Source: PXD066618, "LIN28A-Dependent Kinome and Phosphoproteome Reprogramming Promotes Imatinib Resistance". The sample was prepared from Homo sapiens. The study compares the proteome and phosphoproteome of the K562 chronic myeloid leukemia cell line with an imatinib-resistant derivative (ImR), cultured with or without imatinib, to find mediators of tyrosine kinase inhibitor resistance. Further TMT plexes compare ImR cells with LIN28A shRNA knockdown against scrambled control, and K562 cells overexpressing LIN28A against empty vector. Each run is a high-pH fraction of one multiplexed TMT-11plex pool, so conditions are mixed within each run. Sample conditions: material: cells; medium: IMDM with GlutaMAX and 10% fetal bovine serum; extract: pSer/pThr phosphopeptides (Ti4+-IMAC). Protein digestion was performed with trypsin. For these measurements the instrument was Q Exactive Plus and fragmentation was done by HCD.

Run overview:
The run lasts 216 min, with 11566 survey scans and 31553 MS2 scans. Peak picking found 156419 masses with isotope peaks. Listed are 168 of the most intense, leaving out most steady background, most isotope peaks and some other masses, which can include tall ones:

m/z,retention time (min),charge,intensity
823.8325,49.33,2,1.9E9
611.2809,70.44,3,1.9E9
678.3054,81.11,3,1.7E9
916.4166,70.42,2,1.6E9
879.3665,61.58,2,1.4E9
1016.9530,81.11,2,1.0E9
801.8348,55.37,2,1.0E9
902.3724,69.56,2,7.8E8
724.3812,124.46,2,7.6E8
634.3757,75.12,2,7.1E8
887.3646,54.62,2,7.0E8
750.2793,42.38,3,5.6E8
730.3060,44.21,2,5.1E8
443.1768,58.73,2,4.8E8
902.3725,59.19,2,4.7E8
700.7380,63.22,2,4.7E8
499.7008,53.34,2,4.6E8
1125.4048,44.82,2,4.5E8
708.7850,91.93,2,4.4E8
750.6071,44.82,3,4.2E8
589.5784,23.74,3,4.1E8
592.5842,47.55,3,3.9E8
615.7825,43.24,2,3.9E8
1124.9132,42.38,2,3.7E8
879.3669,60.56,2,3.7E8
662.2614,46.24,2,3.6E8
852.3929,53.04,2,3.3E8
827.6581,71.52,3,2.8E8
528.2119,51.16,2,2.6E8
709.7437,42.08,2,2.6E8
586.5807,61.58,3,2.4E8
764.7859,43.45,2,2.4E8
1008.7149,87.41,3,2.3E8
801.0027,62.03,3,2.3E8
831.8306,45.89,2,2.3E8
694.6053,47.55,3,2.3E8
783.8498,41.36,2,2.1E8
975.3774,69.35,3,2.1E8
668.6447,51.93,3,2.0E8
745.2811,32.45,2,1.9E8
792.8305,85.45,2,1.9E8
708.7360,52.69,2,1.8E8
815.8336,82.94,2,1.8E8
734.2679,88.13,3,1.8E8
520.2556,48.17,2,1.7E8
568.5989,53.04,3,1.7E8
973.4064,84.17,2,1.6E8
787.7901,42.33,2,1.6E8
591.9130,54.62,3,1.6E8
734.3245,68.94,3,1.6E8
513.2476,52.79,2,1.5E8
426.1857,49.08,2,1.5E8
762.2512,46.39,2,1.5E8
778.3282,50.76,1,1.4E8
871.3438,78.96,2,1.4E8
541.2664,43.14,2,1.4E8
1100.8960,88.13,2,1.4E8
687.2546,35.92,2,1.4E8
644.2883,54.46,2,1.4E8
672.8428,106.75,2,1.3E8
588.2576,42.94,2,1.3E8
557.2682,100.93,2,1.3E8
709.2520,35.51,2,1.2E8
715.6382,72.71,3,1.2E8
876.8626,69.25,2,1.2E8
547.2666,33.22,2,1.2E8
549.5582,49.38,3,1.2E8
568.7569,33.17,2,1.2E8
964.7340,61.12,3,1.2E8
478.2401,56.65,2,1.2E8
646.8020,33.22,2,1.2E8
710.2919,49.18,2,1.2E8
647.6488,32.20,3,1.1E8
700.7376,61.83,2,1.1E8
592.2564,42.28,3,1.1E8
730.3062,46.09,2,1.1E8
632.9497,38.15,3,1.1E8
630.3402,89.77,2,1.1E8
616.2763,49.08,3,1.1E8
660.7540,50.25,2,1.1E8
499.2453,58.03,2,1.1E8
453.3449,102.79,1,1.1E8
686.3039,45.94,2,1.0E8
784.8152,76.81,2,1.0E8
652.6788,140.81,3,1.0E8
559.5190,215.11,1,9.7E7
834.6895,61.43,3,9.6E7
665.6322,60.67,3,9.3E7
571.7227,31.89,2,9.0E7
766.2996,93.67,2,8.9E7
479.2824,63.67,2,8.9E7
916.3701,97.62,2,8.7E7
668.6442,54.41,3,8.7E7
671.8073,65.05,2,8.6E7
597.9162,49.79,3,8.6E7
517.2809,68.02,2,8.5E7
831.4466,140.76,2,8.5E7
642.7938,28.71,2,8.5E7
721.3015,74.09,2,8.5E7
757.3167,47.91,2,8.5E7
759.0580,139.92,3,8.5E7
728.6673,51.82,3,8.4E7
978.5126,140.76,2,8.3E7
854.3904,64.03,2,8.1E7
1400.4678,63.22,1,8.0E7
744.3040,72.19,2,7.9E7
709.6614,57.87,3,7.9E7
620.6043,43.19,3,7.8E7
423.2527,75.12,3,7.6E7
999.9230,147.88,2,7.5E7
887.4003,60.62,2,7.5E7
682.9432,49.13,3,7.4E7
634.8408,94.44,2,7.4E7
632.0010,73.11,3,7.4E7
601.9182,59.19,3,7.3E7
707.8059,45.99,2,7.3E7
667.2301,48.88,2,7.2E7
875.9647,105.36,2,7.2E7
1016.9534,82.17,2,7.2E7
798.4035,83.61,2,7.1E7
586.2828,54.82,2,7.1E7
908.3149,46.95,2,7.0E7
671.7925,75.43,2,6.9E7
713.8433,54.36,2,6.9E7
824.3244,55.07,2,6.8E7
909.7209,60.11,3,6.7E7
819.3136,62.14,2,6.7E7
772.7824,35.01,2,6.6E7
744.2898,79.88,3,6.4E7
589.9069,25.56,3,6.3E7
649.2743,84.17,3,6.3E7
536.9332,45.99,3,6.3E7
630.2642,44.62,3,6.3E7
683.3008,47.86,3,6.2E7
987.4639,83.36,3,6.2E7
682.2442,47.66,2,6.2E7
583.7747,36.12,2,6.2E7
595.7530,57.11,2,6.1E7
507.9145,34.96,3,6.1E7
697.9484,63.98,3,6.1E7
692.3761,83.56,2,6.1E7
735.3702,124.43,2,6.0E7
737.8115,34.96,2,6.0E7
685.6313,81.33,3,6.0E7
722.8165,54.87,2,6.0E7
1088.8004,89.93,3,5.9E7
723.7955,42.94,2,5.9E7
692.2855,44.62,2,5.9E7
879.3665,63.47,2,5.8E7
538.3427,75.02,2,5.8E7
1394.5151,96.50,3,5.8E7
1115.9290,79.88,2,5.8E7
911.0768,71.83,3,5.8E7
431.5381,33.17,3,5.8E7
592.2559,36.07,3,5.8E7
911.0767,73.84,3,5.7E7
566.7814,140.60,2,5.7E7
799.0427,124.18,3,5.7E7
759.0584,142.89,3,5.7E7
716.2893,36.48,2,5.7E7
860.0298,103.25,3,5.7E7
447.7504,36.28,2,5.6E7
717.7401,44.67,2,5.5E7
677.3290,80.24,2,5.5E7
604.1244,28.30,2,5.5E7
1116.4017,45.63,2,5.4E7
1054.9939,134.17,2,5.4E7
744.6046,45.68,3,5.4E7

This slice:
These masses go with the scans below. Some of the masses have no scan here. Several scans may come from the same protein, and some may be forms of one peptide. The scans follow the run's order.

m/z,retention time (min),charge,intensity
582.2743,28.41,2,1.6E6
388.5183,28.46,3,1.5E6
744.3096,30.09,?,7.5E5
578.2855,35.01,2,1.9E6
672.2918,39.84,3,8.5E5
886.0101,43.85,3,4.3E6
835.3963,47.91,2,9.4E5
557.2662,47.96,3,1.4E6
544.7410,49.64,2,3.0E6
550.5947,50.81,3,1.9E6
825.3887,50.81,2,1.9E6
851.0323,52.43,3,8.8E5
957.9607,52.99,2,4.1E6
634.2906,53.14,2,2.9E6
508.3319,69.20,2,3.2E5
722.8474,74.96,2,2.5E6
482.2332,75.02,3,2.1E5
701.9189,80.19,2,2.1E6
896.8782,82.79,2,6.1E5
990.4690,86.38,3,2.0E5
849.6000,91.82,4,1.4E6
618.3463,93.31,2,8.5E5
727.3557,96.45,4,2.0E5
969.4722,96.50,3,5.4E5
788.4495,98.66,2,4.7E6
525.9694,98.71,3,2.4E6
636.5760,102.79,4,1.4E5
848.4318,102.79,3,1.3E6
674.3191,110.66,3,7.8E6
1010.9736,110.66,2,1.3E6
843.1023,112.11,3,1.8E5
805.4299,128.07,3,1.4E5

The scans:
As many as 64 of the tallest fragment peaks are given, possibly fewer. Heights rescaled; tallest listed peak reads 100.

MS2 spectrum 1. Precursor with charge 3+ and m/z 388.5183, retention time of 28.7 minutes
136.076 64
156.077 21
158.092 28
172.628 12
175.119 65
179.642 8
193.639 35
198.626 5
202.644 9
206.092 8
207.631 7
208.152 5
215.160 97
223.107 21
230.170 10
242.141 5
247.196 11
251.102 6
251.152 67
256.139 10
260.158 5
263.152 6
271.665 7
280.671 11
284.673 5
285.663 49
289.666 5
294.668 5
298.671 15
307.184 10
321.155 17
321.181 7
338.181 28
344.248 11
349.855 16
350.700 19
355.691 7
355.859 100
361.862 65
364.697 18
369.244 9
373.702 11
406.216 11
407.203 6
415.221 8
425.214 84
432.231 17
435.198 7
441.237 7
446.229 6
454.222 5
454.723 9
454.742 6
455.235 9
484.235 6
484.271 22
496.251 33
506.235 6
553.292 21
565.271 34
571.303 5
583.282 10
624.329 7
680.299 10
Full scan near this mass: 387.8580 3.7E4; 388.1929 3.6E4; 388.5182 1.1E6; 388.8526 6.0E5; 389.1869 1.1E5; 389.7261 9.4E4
Top candidate: (+229.16)-RDS(+79.97)ASYR
Posterior probability: 99%
Other candidates: none close
From: Probable ATP-dependent RNA helicase DDX17 (DDX17, Q92841)
Ions assigned:
175.119  y1
338.181  y2
425.214  y3
496.251  y4
193.639  b1++
251.152  b2++
158.092  y1-NH3
321.155  y2-NH3
407.203  y3-H2O
565.271  y5-H3PO4
680.299  y6-H3PO4
484.271  b2-NH3
285.663  b3-H3PO4++
321.181  b4-H3PO4++
364.697  b5-H3PO4++
446.229  b6-H3PO4++
355.859  prec-H3PO4+++
223.107  SY-CO internal
251.102  SY internal
136.076  imm(Y)
230.170  intact tag

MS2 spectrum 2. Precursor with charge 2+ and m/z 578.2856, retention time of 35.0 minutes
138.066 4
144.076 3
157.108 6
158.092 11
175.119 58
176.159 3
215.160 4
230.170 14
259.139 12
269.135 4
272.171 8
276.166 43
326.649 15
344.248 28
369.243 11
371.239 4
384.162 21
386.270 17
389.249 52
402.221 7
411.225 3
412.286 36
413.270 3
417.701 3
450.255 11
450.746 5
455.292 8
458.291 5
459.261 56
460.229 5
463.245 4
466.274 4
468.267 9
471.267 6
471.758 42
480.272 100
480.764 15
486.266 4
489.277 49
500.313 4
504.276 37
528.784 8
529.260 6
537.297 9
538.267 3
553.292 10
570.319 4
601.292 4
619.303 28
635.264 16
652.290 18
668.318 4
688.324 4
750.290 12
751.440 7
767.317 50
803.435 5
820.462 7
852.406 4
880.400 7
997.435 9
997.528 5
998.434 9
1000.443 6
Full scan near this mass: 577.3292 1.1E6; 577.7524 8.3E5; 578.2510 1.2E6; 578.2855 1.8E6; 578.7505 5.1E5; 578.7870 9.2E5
Top candidate: (+229.16)-RC(+47.98)DDLTR
Posterior probability: 90%
Other candidates: none close
From: Probable ATP-dependent RNA helicase DDX17 (DDX17, Q92841)
Ions assigned:
175.119  y1
276.166  y2
389.249  y3
504.276  y4
619.303  y5
386.270  b1
652.290  b3
767.317  b4
384.162  b4++
880.400  b5
157.108  y1-H2O
158.092  y1-NH3
259.139  y2-NH3
371.239  y3-H2O
486.266  y4-H2O
601.292  y5-H2O
635.264  b3-NH3
750.290  b4-NH3
852.406  a5
230.170  intact tag

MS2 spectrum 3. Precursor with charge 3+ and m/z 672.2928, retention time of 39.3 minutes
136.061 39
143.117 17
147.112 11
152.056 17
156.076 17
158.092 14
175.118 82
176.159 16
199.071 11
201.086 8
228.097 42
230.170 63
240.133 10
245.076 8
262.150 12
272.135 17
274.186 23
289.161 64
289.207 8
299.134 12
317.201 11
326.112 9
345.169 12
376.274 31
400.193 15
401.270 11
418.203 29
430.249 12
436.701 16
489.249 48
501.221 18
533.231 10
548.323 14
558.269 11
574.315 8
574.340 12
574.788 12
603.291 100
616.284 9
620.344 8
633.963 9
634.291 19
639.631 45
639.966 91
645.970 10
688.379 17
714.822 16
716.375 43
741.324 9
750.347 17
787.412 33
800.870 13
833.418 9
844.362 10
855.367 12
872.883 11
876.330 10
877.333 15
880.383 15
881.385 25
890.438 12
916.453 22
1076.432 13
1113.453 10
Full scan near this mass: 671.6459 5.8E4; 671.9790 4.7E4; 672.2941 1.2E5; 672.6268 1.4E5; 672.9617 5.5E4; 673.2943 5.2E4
Top candidate: (+229.16)-SGDNLAEENS(+79.97)RDENR
Posterior probability: 99%
Other candidates: none close
From: Oxysterol-binding protein-related protein 3 (OSBPL3, Q9H4L5)
Ions assigned:
175.118  y1
289.161  y2
418.203  y3
533.231  y4
345.169  y5++
317.201  b1
489.249  b3
603.291  b4
716.375  b5
787.412  b6
916.453  b7
158.092  y1-NH3
272.135  y2-NH3
400.193  y3-H2O
436.701  y7-H3PO4++
501.221  y8-H3PO4++
714.822  y12-H3PO4++
750.347  b12-H3PO4++
289.207  a1
688.379  a5
639.631  prec-H3PO4+++
201.086  AE internal
245.076  DE internal
230.170  intact tag
639.966  prec-H3PO4+++ iso1

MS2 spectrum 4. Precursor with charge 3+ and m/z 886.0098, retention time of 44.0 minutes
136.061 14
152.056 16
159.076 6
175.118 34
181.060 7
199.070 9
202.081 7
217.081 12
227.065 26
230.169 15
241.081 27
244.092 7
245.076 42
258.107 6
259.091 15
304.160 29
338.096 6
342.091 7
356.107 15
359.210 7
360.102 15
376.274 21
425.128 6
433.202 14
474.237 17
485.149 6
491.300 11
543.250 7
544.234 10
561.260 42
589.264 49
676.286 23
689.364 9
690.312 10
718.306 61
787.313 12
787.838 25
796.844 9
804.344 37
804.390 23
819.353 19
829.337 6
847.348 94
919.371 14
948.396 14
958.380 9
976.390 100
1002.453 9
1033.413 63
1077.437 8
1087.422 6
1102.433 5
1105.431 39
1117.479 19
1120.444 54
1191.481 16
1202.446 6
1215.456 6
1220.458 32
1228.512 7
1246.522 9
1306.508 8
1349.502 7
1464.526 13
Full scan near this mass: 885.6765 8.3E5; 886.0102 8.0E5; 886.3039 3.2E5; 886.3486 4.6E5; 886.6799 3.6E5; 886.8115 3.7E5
Top candidate: (+229.16)-EDDEEEEDEDASGGDQDQEER with an M+1 precursor
Posterior probability: 99%
Other candidates: none close
From: Double-strand-break repair protein rad21 homolog (RAD21, O60216)
Ions assigned:
175.118  y1
304.160  y2
433.202  y3
561.260  y4
676.286  y5
804.344  y6
919.371  y7
1033.413  y9
1120.444  y10
1191.481  y11
1306.508  y12
359.210  b1
474.237  b2
589.264  b3
718.306  b4
847.348  b5
976.390  b6
1105.431  b7
1220.458  b8
1349.502  b9
1464.526  b10
543.250  y4-H2O
544.234  y4-NH3
787.313  y6-NH3
1102.433  y10-H2O
829.337  b5-H2O
958.380  b6-H2O
1087.422  b7-H2O
1202.446  b8-H2O
690.312  a4
819.353  a5
948.396  a6
1077.437  a7
159.076  AS internal
202.081  SGG internal
217.081  DE-CO internal
227.065  DE-H2O internal
241.081  EE-H2O internal
244.092  DQ internal
245.076  DE internal
258.107  QE internal
259.091  EE internal
342.091  DDE-H2O internal
360.102  DDE internal
230.169  intact tag

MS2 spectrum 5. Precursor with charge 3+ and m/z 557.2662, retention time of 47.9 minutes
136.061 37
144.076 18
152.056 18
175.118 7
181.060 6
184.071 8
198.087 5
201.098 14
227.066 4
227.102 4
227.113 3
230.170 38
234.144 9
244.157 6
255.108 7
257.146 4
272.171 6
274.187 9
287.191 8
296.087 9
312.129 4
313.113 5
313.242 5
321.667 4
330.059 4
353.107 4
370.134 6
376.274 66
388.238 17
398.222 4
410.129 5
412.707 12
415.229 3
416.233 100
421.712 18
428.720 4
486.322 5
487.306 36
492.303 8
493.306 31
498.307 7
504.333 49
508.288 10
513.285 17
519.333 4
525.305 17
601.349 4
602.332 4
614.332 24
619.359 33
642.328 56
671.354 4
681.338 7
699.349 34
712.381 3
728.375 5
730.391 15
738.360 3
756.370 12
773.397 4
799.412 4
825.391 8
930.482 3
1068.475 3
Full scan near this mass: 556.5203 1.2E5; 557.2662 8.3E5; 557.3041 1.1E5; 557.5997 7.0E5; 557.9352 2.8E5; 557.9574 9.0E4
Top candidate: (+229.16)-GEPEGGS(+79.97)QDQK(+229.16)
Posterior probability: 99%
Other candidates: none close
From: Mediator of DNA damage checkpoint protein 1 (MDC1, Q14676)
Ions assigned:
376.274  y1
504.333  y2
619.359  y3
287.191  b1
416.233  b2
513.285  b3
642.328  b4
699.349  b5
756.370  b6
486.322  y2-H2O
487.306  y2-NH3
244.157  y2-NH3++
601.349  y3-H2O
602.332  y3-NH3
730.391  y4-NH3
930.482  y7-H3PO4
398.222  b2-H2O
681.338  b5-H2O
738.360  b6-H2O
825.391  b7-H3PO4
1068.475  b9-H3PO4
388.238  a2
614.332  a4
671.354  a5
728.375  a6
227.102  EP internal
230.170  intact tag

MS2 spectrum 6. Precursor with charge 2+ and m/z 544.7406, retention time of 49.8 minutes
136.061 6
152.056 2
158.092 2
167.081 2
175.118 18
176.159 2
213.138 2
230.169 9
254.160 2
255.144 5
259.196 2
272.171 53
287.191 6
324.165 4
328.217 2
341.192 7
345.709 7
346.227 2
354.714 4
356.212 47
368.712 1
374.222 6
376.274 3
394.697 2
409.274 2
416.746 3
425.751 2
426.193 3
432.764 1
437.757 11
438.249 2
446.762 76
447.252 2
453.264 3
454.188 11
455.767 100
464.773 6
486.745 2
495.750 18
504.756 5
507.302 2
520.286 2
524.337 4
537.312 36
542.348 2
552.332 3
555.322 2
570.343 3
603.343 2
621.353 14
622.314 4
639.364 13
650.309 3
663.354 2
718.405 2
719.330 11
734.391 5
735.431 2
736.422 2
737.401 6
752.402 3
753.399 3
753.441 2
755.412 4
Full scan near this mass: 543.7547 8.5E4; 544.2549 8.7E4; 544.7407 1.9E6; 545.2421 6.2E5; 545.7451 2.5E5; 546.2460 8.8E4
Top candidate: (+229.16)-GS(+79.97)PVS(+79.97)PR
Posterior probability: 99%
Other candidates: none close
From: Mediator of DNA damage checkpoint protein 1 (MDC1, Q14676)
Ions assigned:
175.118  y1
272.171  y2
287.191  b1
454.188  b2
650.309  b4
158.092  y1-NH3
254.160  y2-H2O
255.144  y2-NH3
341.192  y3-H3PO4
537.312  y5-H3PO4
356.212  b2-H3PO4
453.264  b3-H3PO4
552.332  b4-H3PO4
719.330  b5-H3PO4
259.196  a1
426.193  a2
622.314  a4
495.750  prec-H3PO4++
230.169  intact tag

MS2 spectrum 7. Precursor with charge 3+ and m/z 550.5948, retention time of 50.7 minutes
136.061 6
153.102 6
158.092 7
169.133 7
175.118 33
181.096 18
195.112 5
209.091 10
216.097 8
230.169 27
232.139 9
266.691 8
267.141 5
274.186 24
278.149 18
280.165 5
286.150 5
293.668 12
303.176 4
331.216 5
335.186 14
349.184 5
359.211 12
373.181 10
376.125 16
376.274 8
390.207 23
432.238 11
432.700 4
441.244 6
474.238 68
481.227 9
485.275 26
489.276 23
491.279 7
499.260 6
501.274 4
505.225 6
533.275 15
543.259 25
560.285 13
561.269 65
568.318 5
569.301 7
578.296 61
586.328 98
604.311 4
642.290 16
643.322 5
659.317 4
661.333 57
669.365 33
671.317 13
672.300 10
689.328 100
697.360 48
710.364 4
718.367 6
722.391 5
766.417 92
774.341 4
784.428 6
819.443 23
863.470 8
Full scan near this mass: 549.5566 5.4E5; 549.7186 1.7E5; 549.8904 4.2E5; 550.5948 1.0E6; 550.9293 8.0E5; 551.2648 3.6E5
Top candidate: (+229.16)-EDSQPPT(+79.97)PVSQR
Posterior probability: 99%
Other candidates: none close
From: Zinc finger protein ubi-d4 (DPF2, Q92785)
Ions assigned:
175.118  y1
303.176  y2
390.207  y3
489.276  y4
586.328  y5
293.668  y5++
432.700  y7++
481.227  y8++
359.211  b1
474.238  b2
561.269  b3
689.328  b4
158.092  y1-NH3
286.150  y2-NH3
373.181  y3-NH3
568.318  y5-H2O
569.301  y5-NH3
669.365  y6-H3PO4
335.186  y6-H3PO4++
766.417  y7-H3PO4
863.470  y8-H3PO4
432.238  y8-H3PO4++
543.259  b3-H2O
671.317  b4-H2O
672.300  b4-NH3
331.216  a1
533.275  a3
661.333  a4
195.112  PP internal
216.097  SQ internal
376.125  PPT(+79.97) internal
230.169  intact tag

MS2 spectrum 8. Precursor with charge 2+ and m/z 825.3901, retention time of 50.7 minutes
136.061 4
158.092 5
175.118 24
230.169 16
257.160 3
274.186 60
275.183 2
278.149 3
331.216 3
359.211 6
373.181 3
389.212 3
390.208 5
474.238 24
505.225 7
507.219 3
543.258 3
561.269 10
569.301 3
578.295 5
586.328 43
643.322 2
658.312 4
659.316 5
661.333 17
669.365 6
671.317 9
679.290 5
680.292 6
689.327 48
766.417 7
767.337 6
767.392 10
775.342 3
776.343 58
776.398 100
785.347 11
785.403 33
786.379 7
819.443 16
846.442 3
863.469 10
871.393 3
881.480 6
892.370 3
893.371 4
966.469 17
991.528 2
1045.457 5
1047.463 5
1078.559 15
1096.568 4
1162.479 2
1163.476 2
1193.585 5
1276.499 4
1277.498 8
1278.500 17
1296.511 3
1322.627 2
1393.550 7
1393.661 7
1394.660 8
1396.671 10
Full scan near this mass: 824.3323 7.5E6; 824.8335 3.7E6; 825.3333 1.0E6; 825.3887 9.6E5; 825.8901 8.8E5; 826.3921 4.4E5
Same neutral mass as scan 7, in a different charge state and at about the same time. Shared peaks include that scan's b1, b2, b3, b4, y1, y3 and y5.
Top candidate: (+229.16)-EDSQPPT(+79.97)PVSQR
Posterior probability: 99%
Other candidates: none close
From: Zinc finger protein ubi-d4 (DPF2, Q92785)
Ions assigned:
175.118  y1
390.208  y3
586.328  y5
767.337  y6
359.211  b1
474.238  b2
561.269  b3
689.327  b4
786.379  b5
158.092  y1-NH3
373.181  y3-NH3
569.301  y5-NH3
669.365  y6-H3PO4
766.417  y7-H3PO4
863.469  y8-H3PO4
991.528  y9-H3PO4
1078.559  y10-H3PO4
1193.585  y11-H3PO4
543.258  b3-H2O
671.317  b4-H2O
966.469  b7-H3PO4
331.216  a1
661.333  a4
776.398  prec-H3PO4++
230.169  intact tag

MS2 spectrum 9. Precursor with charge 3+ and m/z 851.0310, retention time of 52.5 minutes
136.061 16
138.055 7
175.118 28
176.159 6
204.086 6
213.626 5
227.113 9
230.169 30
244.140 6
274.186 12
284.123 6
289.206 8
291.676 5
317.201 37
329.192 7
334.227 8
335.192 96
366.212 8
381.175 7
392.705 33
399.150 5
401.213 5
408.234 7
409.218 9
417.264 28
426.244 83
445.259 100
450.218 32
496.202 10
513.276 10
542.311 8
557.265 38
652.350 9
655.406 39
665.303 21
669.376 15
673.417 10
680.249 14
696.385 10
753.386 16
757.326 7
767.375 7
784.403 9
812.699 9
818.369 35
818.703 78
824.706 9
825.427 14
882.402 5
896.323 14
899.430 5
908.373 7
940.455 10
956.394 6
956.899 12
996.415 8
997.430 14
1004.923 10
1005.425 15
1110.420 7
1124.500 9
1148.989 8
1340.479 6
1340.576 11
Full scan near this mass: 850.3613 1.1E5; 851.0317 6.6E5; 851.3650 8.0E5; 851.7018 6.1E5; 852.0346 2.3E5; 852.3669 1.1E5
Top candidate: (+229.16)-SQPPGEDS(+79.97)DTDVDDDSRPPGR
Posterior probability: 99%
Other candidates: none close
From: Mediator of DNA damage checkpoint protein 1 (MDC1, Q14676)
Ions assigned:
175.118  y1
329.192  y3
426.244  y4
213.626  y4++
291.676  y5++
669.376  y6
335.192  y6++
784.403  y7
392.705  y7++
899.430  y8
450.218  y8++
557.265  y10++
665.303  y12++
317.201  b1
445.259  b2
542.311  b3
696.385  b5
825.427  b6
940.455  b7
408.234  y4-H2O
409.218  y4-NH3
652.350  y6-NH3
767.375  y7-NH3
882.402  y8-NH3
997.430  y9-NH3
757.326  y14-H3PO4++
956.394  y18-H3PO4++
1004.923  y19-H3PO4++
1124.500  b9-H3PO4
1340.576  b11-H3PO4
289.206  a1
417.264  a2
818.369  prec-H3PO4+++
244.140  SR internal
284.123  PGE internal
381.175  PPGE internal
399.150  PGED internal
496.202  PPGED internal
230.169  intact tag
818.703  prec-H3PO4+++ iso1
956.899  y18-H3PO4++ iso1
1005.425  y19-H3PO4++ iso1

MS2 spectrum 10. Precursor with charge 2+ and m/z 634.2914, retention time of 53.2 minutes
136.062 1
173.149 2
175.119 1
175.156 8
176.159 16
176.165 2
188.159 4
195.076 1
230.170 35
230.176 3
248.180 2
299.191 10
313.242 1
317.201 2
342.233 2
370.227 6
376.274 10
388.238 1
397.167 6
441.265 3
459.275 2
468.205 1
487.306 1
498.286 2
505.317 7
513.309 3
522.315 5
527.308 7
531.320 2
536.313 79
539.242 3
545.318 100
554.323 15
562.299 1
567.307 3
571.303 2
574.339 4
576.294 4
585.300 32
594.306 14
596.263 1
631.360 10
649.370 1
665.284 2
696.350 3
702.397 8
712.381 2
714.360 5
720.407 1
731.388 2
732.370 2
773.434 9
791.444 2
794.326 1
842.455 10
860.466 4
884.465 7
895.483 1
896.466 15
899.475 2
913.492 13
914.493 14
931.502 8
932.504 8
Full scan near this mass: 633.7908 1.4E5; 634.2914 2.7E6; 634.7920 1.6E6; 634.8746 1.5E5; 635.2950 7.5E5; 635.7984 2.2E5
Top candidate: (+229.16)-S(+79.97)AAGS(+79.97)EK(+229.16)
Posterior probability: 99%
Other candidates: none close
From: Transcription elongation factor SPT5 (SUPT5H, O00267)
Ions assigned:
376.274  y1
505.317  y2
397.167  b1
468.205  b2
539.242  b3
596.263  b4
487.306  y2-H2O
574.339  y3-H3PO4
631.360  y4-H3PO4
702.397  y5-H3PO4
773.434  y6-H3PO4
370.227  b2-H3PO4
441.265  b3-H3PO4
498.286  b4-H3PO4
665.284  b5-H3PO4
794.326  b6-H3PO4
585.300  prec-H3PO4++
230.170  intact tag

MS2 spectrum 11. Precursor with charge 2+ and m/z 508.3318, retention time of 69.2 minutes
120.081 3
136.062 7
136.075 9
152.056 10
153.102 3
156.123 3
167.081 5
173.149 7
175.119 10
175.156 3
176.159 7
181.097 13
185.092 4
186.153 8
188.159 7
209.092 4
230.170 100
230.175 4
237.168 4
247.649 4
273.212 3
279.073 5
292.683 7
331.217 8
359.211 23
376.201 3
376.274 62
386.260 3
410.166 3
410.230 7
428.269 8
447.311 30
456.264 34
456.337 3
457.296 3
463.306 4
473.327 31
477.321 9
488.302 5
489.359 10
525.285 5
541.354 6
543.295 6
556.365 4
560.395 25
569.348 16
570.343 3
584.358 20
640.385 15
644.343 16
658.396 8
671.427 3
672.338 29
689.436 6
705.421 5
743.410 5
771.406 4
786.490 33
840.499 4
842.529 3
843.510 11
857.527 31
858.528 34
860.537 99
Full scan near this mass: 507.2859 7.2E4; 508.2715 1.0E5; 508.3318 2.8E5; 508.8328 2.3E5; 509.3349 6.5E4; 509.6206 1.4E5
Top candidate: unassigned

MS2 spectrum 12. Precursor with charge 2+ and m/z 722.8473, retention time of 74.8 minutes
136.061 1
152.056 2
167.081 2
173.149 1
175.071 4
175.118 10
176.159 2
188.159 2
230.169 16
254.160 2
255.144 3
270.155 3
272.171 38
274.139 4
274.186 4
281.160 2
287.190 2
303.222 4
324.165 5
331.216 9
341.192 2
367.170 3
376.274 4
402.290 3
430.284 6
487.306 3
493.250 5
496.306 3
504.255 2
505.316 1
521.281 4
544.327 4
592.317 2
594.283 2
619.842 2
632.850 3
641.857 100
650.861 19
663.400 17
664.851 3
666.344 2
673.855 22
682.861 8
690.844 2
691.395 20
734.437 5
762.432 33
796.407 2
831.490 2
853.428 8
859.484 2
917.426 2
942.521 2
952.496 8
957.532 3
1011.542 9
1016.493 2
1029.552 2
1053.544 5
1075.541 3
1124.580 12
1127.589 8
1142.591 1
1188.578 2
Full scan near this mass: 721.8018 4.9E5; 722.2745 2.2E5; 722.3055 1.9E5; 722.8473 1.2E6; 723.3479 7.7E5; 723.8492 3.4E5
Top candidate: (+229.16)-TVGGFAPM(+15.99)S(+79.97)PR
Posterior probability: 99%
Other candidates: none close
From: Transcription elongation factor SPT5 (SUPT5H, O00267)
Ions assigned:
175.118  y1
272.171  y2
331.216  b1
430.284  b2
487.306  b3
544.327  b4
691.395  b5
762.432  b6
859.484  b7
254.160  y2-H2O
255.144  y2-NH3
341.192  y3-H3PO4
917.426  y9-H3PO4
1016.493  y10-H3PO4
942.521  b8-CH4SO
1075.541  b9-H3PO4
303.222  a1
402.290  a2
663.400  a5
734.437  a6
831.490  a7
673.855  prec-H3PO4++
690.844  prec-CH4SO++
230.169  intact tag

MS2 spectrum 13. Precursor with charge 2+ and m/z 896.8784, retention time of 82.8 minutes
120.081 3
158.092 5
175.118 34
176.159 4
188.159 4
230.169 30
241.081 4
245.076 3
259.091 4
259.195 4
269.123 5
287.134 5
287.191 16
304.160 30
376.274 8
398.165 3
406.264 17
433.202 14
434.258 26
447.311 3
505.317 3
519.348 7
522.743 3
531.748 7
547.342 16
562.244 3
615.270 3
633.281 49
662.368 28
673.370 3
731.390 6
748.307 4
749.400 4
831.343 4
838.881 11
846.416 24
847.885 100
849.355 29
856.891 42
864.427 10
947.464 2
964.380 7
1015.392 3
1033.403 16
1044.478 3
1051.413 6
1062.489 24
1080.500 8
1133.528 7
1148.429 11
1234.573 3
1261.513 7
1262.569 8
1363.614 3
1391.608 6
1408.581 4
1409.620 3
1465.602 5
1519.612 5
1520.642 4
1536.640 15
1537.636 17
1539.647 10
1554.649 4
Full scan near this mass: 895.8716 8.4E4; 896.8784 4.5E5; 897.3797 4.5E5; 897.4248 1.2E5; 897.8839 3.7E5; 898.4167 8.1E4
Top candidate: (+229.16)-GFIDS(+79.97)DTDAEEER
Posterior probability: 90%
Other candidates: (+229.16)-GFIDSDT(+79.97)DAEEER - 5%
The site of the modification is ambiguous.
From: Mediator of DNA damage checkpoint protein 1 (MDC1, Q14676)
Ions assigned, taking the likeliest candidate:
175.118  y1
304.160  y2
433.202  y3
562.244  y4
633.281  y5
748.307  y6
849.355  y7
964.380  y8
287.191  b1
434.258  b2
547.342  b3
662.368  b4
158.092  y1-NH3
287.134  y2-NH3
615.270  y5-H2O
831.343  y7-H2O
1033.403  y9-H3PO4
1148.429  y10-H3PO4
1261.513  y11-H3PO4
1408.581  y12-H3PO4
731.390  b5-H3PO4
846.416  b6-H3PO4
947.464  b7-H3PO4
1062.489  b8-H3PO4
1133.528  b9-H3PO4
1262.569  b10-H3PO4
1391.608  b11-H3PO4
1520.642  b12-H3PO4
259.195  a1
406.264  a2
519.348  a3
847.885  prec-H3PO4++
241.081  EE-H2O internal
259.091  EE internal
120.081  imm(F)
230.169  intact tag

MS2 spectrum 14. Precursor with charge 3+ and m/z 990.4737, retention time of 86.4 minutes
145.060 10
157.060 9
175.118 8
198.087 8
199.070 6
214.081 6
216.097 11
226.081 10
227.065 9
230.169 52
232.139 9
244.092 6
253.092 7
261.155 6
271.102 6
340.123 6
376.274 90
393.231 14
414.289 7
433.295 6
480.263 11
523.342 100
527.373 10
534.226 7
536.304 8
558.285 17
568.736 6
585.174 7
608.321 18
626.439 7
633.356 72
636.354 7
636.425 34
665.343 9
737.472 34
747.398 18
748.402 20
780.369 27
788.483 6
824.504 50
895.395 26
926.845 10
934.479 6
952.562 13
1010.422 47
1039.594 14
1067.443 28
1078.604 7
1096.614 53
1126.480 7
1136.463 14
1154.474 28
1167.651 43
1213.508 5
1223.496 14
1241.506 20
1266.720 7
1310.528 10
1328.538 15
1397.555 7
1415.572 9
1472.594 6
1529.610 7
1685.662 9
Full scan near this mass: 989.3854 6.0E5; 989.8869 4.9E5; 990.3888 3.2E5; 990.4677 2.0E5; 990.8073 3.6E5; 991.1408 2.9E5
Top candidate: (+229.16)-YSQGDDDGSSSSGGSSVAGSQSTLFK(+229.16)
Posterior probability: 99%
Other candidates: none close
From: SUN domain-containing protein 2 (SUN2, Q9UH99)
Ions assigned:
376.274  y1
523.342  y2
636.425  y3
737.472  y4
824.504  y5
952.562  y6
1039.594  y7
1096.614  y8
1167.651  y9
1266.720  y10
393.231  b1
480.263  b2
608.321  b3
665.343  b4
780.369  b5
895.395  b6
1010.422  b7
1067.443  b8
1154.474  b9
1241.506  b10
1328.538  b11
1415.572  b12
1472.594  b13
1529.610  b14
1078.604  y8-H2O
1136.463  b9-H2O
1223.496  b10-H2O
1310.528  b11-H2O
1397.555  b12-H2O
1685.662  b16-H2O
1126.480  a9
1213.508  a10
145.060  GS internal
198.087  SQ-H2O internal
216.097  SQ internal
230.169  intact tag

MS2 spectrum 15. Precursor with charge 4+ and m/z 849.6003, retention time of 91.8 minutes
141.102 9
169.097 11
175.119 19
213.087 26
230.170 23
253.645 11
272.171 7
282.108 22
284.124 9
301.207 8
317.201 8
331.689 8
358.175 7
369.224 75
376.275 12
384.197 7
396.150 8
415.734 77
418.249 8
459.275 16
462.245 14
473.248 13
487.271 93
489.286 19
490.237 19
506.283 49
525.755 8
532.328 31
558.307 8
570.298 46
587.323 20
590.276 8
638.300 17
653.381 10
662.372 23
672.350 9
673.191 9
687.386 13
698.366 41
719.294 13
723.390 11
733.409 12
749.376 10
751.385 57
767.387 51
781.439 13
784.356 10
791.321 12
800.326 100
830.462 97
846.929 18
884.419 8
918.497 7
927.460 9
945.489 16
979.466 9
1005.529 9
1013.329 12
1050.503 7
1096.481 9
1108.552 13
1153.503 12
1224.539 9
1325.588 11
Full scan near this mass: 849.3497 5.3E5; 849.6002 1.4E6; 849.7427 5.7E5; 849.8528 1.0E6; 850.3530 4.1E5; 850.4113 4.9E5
Top candidate: unidentified

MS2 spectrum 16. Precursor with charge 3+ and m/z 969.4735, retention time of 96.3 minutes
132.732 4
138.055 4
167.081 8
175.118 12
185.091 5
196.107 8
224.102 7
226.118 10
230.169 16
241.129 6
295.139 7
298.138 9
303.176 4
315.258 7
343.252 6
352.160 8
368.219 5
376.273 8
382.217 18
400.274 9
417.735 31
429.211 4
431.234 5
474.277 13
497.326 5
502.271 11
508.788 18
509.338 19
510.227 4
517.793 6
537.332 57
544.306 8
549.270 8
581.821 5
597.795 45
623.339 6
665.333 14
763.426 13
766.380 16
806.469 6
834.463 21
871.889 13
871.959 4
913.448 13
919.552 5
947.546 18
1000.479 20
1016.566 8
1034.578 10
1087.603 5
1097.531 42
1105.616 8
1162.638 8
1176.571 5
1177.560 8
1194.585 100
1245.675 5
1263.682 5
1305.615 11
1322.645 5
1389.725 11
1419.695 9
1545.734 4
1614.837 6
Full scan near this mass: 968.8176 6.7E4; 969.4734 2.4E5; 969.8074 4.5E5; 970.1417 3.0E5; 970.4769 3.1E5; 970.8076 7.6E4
Top candidate: (+229.16)-LGHPEALSAGTGS(+79.97)PQPPSFTYAQQR
Posterior probability: 90%
Other candidates: (+229.16)-LGHPEALSAGT(+79.97)GSPQPPSFTYAQQR - 5%
The site of the modification is ambiguous.
From: Zyxin (ZYX, Q15942)
Ions assigned, taking the likeliest candidate:
175.118  y1
303.176  y2
431.234  y3
502.271  y4
665.333  y5
766.380  y6
913.448  y7
1000.479  y8
1097.531  y9
549.270  y9++
1194.585  y10
597.795  y10++
1322.645  y11
1419.695  y12
343.252  b1
400.274  b2
537.332  b3
763.426  b5
382.217  b5++
834.463  b6
417.735  b6++
947.546  b7
474.277  b7++
1034.578  b8
517.793  b8++
1105.616  b9
1162.638  b10
581.821  b10++
1263.682  b11
1176.571  y10-H2O
1177.560  y10-NH3
1305.615  y11-NH3
1545.734  y14-H3PO4
1016.566  b8-H2O
508.788  b8-H2O++
1087.603  b9-H2O
544.306  b9-H2O++
1245.675  b11-H2O
623.339  b11-H2O++
1389.725  b13-H3PO4
1614.837  b15-H3PO4
315.258  a1
509.338  a3
806.469  a6
919.552  a7
167.081  PS-H2O internal
185.091  PS internal
226.118  PQ internal
298.138  PEA internal
429.211  PPSF internal
230.169  intact tag

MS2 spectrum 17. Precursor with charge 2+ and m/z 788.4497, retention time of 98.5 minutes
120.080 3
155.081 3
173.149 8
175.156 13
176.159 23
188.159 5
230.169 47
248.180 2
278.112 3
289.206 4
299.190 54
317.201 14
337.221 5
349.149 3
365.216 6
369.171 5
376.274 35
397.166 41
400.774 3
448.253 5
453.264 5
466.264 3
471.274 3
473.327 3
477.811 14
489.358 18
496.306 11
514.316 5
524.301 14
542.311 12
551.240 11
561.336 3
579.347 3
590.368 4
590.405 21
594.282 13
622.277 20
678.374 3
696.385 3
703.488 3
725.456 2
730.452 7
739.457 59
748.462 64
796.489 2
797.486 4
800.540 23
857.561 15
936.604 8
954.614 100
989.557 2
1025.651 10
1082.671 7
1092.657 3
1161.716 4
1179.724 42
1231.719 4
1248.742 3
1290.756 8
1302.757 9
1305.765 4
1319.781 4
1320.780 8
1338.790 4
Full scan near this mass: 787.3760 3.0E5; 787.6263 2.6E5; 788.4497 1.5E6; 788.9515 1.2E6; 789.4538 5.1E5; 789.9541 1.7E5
Top candidate: (+229.16)-S(+79.97)PGAPGPLTLK(+229.16)
Posterior probability: 99%
Other candidates: none close
From: Zyxin (ZYX, Q15942)
Ions assigned:
376.274  y1
489.358  y2
590.405  y3
703.488  y4
800.540  y5
400.774  y5++
857.561  y6
954.614  y7
477.811  y7++
1025.651  y8
1082.671  y9
1179.724  y10
590.368  y10++
397.166  b1
551.240  b3
622.277  b4
936.604  y7-H2O
1161.716  y10-H2O
453.264  b3-H3PO4
524.301  b4-H3PO4
678.374  b6-H3PO4
989.557  b9-H3PO4
369.171  a1
594.282  a4
739.457  prec-H3PO4++
155.081  PG internal
365.216  PGPL internal
466.264  PGPLT internal
579.347  PGPLTL internal
230.169  intact tag

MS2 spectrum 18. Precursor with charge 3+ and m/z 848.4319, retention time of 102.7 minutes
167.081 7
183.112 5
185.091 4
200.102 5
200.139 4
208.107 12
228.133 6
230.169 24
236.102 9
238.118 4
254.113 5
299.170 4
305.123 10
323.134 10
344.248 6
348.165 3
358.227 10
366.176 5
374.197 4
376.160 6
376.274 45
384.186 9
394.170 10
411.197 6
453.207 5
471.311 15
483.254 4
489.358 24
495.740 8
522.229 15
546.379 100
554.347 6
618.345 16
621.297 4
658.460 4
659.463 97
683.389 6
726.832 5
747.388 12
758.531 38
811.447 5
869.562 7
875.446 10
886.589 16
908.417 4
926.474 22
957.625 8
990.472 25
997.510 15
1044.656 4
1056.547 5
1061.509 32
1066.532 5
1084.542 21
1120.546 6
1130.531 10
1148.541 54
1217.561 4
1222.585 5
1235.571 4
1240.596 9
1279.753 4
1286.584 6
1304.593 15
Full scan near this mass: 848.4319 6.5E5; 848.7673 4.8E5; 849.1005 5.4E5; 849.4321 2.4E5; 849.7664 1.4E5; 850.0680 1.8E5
Top candidate: (+229.16)-QLM(+15.99)EQDASSS(+79.97)PSAQVIGLK(+229.16)
Posterior probability: 95%
Other candidates: none close
From: Oxysterol-binding protein-related protein 3 (OSBPL3, Q9H4L5)
Ions assigned:
376.274  y1
489.358  y2
546.379  y3
659.463  y4
758.531  y5
886.589  y6
957.625  y7
1044.656  y8
358.227  b1
471.311  b2
618.345  b3
747.388  b4
875.446  b5
990.472  b6
1061.509  b7
1148.541  b8
1235.571  b9
869.562  y6-NH3
554.347  b3-CH4SO
683.389  b4-CH4SO
811.447  b5-CH4SO
926.474  b6-CH4SO
997.510  b7-CH4SO
1084.542  b8-CH4SO
1130.531  b8-H2O
1217.561  b9-H2O
1304.593  b10-H3PO4
1120.546  a8
167.081  PS-H2O internal
185.091  PS internal
200.102  AQ internal
200.139  QV-CO internal
228.133  QV internal
299.170  AQV internal
384.186  PSAQ internal
483.254  PSAQV internal
230.169  intact tag

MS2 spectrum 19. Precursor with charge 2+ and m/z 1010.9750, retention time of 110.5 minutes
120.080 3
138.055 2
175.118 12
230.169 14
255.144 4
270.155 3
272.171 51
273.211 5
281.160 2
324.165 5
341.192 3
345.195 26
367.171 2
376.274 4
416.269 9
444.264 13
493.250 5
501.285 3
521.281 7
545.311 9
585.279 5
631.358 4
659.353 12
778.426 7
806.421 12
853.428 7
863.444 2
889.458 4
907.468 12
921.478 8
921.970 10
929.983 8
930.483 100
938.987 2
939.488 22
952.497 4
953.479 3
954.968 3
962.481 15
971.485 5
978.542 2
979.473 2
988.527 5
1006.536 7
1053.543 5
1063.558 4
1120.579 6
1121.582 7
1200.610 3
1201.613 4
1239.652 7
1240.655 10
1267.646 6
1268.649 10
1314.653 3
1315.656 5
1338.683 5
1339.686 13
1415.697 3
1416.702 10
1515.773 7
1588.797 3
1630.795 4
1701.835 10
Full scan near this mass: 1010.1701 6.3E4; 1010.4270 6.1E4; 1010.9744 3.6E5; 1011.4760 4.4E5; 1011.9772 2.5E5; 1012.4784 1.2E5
Compared with scan 12, this peptide measures about 576.26 Da heavier. The peaks in common include scan 12's y1 and y2. Shifted by that mass: scan 12's b1 to 907.468 (b6 here), b2 to 1006.536 (b7 here), b3 to 1063.558 (b8 here), b4 to 1120.579 (b9 here), b5 to 1267.646 (b10 here).
Top candidate: (+229.16)-DVTNFTVGGFAPM(+15.99)S(+79.97)PR
Posterior probability: 99%
Other candidates: none close
From: Transcription elongation factor SPT5 (SUPT5H, O00267)
Ions assigned:
175.118  y1
272.171  y2
345.195  b1
444.264  b2
545.311  b3
659.353  b4
806.421  b5
907.468  b6
1006.536  b7
1063.558  b8
1120.579  b9
1267.646  b10
1338.683  b11
255.144  y2-NH3
341.192  y3-H3PO4
585.279  y5-H3PO4
889.458  b6-H2O
988.527  b7-H2O
416.269  a2
631.358  a4
778.426  a5
978.542  a7
1239.652  a10
120.080  imm(F)
230.169  intact tag
1121.582  b9 iso1
1240.655  a10 iso1

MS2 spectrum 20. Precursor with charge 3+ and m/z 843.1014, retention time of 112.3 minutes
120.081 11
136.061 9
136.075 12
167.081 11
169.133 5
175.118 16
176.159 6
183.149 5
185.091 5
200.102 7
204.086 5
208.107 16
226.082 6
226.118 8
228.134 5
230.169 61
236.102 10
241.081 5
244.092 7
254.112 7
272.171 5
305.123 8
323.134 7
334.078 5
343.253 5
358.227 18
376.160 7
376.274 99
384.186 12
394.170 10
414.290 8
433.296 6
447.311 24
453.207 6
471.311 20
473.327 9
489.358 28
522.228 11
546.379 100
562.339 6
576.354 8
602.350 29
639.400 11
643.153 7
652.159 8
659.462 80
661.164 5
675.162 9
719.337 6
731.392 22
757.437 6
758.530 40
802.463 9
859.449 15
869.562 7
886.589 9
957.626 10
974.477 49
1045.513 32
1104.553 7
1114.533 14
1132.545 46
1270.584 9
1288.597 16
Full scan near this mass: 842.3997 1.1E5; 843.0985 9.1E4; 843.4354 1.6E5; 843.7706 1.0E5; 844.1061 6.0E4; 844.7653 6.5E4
Compared with scan 18, the neutral mass is about 15.99 Da lighter. The peaks in common include scan 18's b2, y1, y2, y3, y4, y5, y6 and y7. Moved by the same mass: scan 18's b3 to 602.350, b4 to 731.392, b5 to 859.449, b6 to 974.477, b7 to 1045.513.
Top candidate: (+229.16)-QLMEQDASSS(+79.97)PSAQVIGLK(+229.16)
Posterior probability: 80%
Other candidates: (+229.16)-QLMEQDASSSPS(+79.97)AQVIGLK(+229.16) - 10%; (+229.16)-QLMEQDASS(+79.97)SPSAQVIGLK(+229.16) - 5%
The site of the modification is ambiguous.
From: Oxysterol-binding protein-related protein 3 (OSBPL3, Q9H4L5)
Ions assigned, taking the likeliest candidate:
376.274  y1
489.358  y2
546.379  y3
659.462  y4
758.530  y5
886.589  y6
957.626  y7
358.227  b1
471.311  b2
602.350  b3
731.392  b4
859.449  b5
974.477  b6
1045.513  b7
1132.545  b8
869.562  y6-NH3
1114.533  b8-H2O
1288.597  b10-H3PO4
1104.553  a8
167.081  PS-H2O internal
185.091  PS internal
200.102  AQ internal
228.134  QV internal
244.092  QD internal
384.186  PSAQ internal
230.169  intact tag

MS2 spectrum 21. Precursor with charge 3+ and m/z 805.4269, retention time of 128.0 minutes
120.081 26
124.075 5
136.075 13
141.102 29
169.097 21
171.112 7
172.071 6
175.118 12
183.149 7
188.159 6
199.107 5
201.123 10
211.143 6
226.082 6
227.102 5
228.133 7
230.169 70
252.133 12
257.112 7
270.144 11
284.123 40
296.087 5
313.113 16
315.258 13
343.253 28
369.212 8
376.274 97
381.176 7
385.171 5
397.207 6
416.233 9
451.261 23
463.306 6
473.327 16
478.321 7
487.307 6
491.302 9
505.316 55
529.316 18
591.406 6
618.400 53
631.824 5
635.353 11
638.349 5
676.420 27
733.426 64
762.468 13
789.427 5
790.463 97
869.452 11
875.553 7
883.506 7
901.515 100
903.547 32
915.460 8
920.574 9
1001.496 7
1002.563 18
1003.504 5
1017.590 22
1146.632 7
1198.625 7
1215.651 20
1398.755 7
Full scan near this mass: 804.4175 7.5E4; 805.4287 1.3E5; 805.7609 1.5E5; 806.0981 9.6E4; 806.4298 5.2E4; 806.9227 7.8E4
Top candidate: (+229.16)-LYIGNLNES(+79.97)VTPADLEK(+229.16)
Posterior probability: 95%
Other candidates: none close
From: Insulin-like growth factor 2 mRNA-binding protein 1 (IGF2BP1, Q9NZI8)
Ions assigned:
376.274  y1
505.316  y2
618.400  y3
733.426  y4
901.515  y6
451.261  y6++
1002.563  y7
343.253  b1
676.420  b4
790.463  b5
903.547  b6
1017.590  b7
1146.632  b8
487.307  y2-H2O
883.506  y6-H2O
1215.651  b9-H3PO4
315.258  a1
478.321  a2
591.406  a3
762.468  a5
875.553  a6
141.102  PA-CO internal
169.097  PA internal
171.112  IG internal
172.071  GN internal
199.107  TP internal
201.123  VT internal
228.133  NL internal
252.133  TPA-H2O internal
270.144  TPA internal
284.123  PAD internal
369.212  VTPA internal
385.171  TPAD internal
397.207  PADL internal
136.075  imm(Y)
230.169  intact tag

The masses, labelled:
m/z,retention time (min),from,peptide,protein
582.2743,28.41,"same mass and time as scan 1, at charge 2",(+229.16)-RDS(+79.97)ASYR,DDX17
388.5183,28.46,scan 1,(+229.16)-RDS(+79.97)ASYR,DDX17
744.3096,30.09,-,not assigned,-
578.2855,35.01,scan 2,(+229.16)-RC(+47.98)DDLTR,DDX17
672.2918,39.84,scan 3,(+229.16)-SGDNLAEENS(+79.97)RDENR,OSBPL3
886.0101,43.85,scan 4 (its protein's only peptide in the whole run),(+229.16)-EDDEEEEDEDASGGDQDQEER with an M+1 precursor,RAD21 (rests on one peptide)
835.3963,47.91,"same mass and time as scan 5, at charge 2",(+229.16)-GEPEGGS(+79.97)QDQK(+229.16),MDC1
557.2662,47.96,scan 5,(+229.16)-GEPEGGS(+79.97)QDQK(+229.16),MDC1
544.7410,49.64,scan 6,(+229.16)-GS(+79.97)PVS(+79.97)PR,MDC1
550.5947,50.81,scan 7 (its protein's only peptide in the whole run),(+229.16)-EDSQPPT(+79.97)PVSQR,DPF2 (rests on one peptide)
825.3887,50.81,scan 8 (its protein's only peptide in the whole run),(+229.16)-EDSQPPT(+79.97)PVSQR,DPF2 (rests on one peptide)
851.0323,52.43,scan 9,(+229.16)-SQPPGEDS(+79.97)DTDVDDDSRPPGR,MDC1
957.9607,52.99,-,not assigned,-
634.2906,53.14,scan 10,(+229.16)-S(+79.97)AAGS(+79.97)EK(+229.16),SUPT5H
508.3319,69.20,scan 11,not assigned,-
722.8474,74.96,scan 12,(+229.16)-TVGGFAPM(+15.99)S(+79.97)PR,SUPT5H
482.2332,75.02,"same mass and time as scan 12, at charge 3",(+229.16)-TVGGFAPM(+15.99)S(+79.97)PR,SUPT5H
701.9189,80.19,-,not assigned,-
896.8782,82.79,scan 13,(+229.16)-GFIDS(+79.97)DTDAEEER (site uncertain),MDC1
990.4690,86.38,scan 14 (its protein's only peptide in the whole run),(+229.16)-YSQGDDDGSSSSGGSSVAGSQSTLFK(+229.16),SUN2 (rests on one peptide)
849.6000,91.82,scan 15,not assigned,-
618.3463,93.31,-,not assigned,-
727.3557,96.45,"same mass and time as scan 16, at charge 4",(+229.16)-LGHPEALSAGTGS(+79.97)PQPPSFTYAQQR (site uncertain),ZYX
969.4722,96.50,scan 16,(+229.16)-LGHPEALSAGTGS(+79.97)PQPPSFTYAQQR (site uncertain),ZYX
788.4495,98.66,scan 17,(+229.16)-S(+79.97)PGAPGPLTLK(+229.16),ZYX
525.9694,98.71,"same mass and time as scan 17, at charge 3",(+229.16)-S(+79.97)PGAPGPLTLK(+229.16),ZYX
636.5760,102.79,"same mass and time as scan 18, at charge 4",(+229.16)-QLM(+15.99)EQDASSS(+79.97)PSAQVIGLK(+229.16),OSBPL3
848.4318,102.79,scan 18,(+229.16)-QLM(+15.99)EQDASSS(+79.97)PSAQVIGLK(+229.16),OSBPL3
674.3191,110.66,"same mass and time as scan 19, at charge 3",(+229.16)-DVTNFTVGGFAPM(+15.99)S(+79.97)PR,SUPT5H
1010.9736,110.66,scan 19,(+229.16)-DVTNFTVGGFAPM(+15.99)S(+79.97)PR,SUPT5H
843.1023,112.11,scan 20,(+229.16)-QLMEQDASSS(+79.97)PSAQVIGLK(+229.16) (site uncertain),OSBPL3
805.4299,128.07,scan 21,(+229.16)-LYIGNLNES(+79.97)VTPADLEK(+229.16),IGF2BP1

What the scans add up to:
- Scans 1 and 2: 2 peptides of Probable ATP-dependent RNA helicase DDX17 (DDX17, Q92841). These scans cover residues 430-436 and 597-603 of its 729 residues.
- Scans 3, 18 and 20: 2 peptides of Oxysterol-binding protein-related protein 3 (OSBPL3, Q9H4L5). These scans cover residues 363-381 and 416-430 of its 887 residues.
- Scans 5, 6, 9 and 13: 4 peptides of Mediator of DNA damage checkpoint protein 1 (MDC1, Q14676). These scans cover residues 292-312, 325-337, 949-959 and 994-1000 of its 2089 residues.
- Scans 10, 12 and 19: 3 peptides of Transcription elongation factor SPT5 (SUPT5H, O00267). These scans cover residues 32-38 and 653-668 of its 1087 residues.
- Scans 16 and 17: 2 peptides of Zyxin (ZYX, Q15942). These scans cover residues 296-320 and 344-354 of its 572 residues.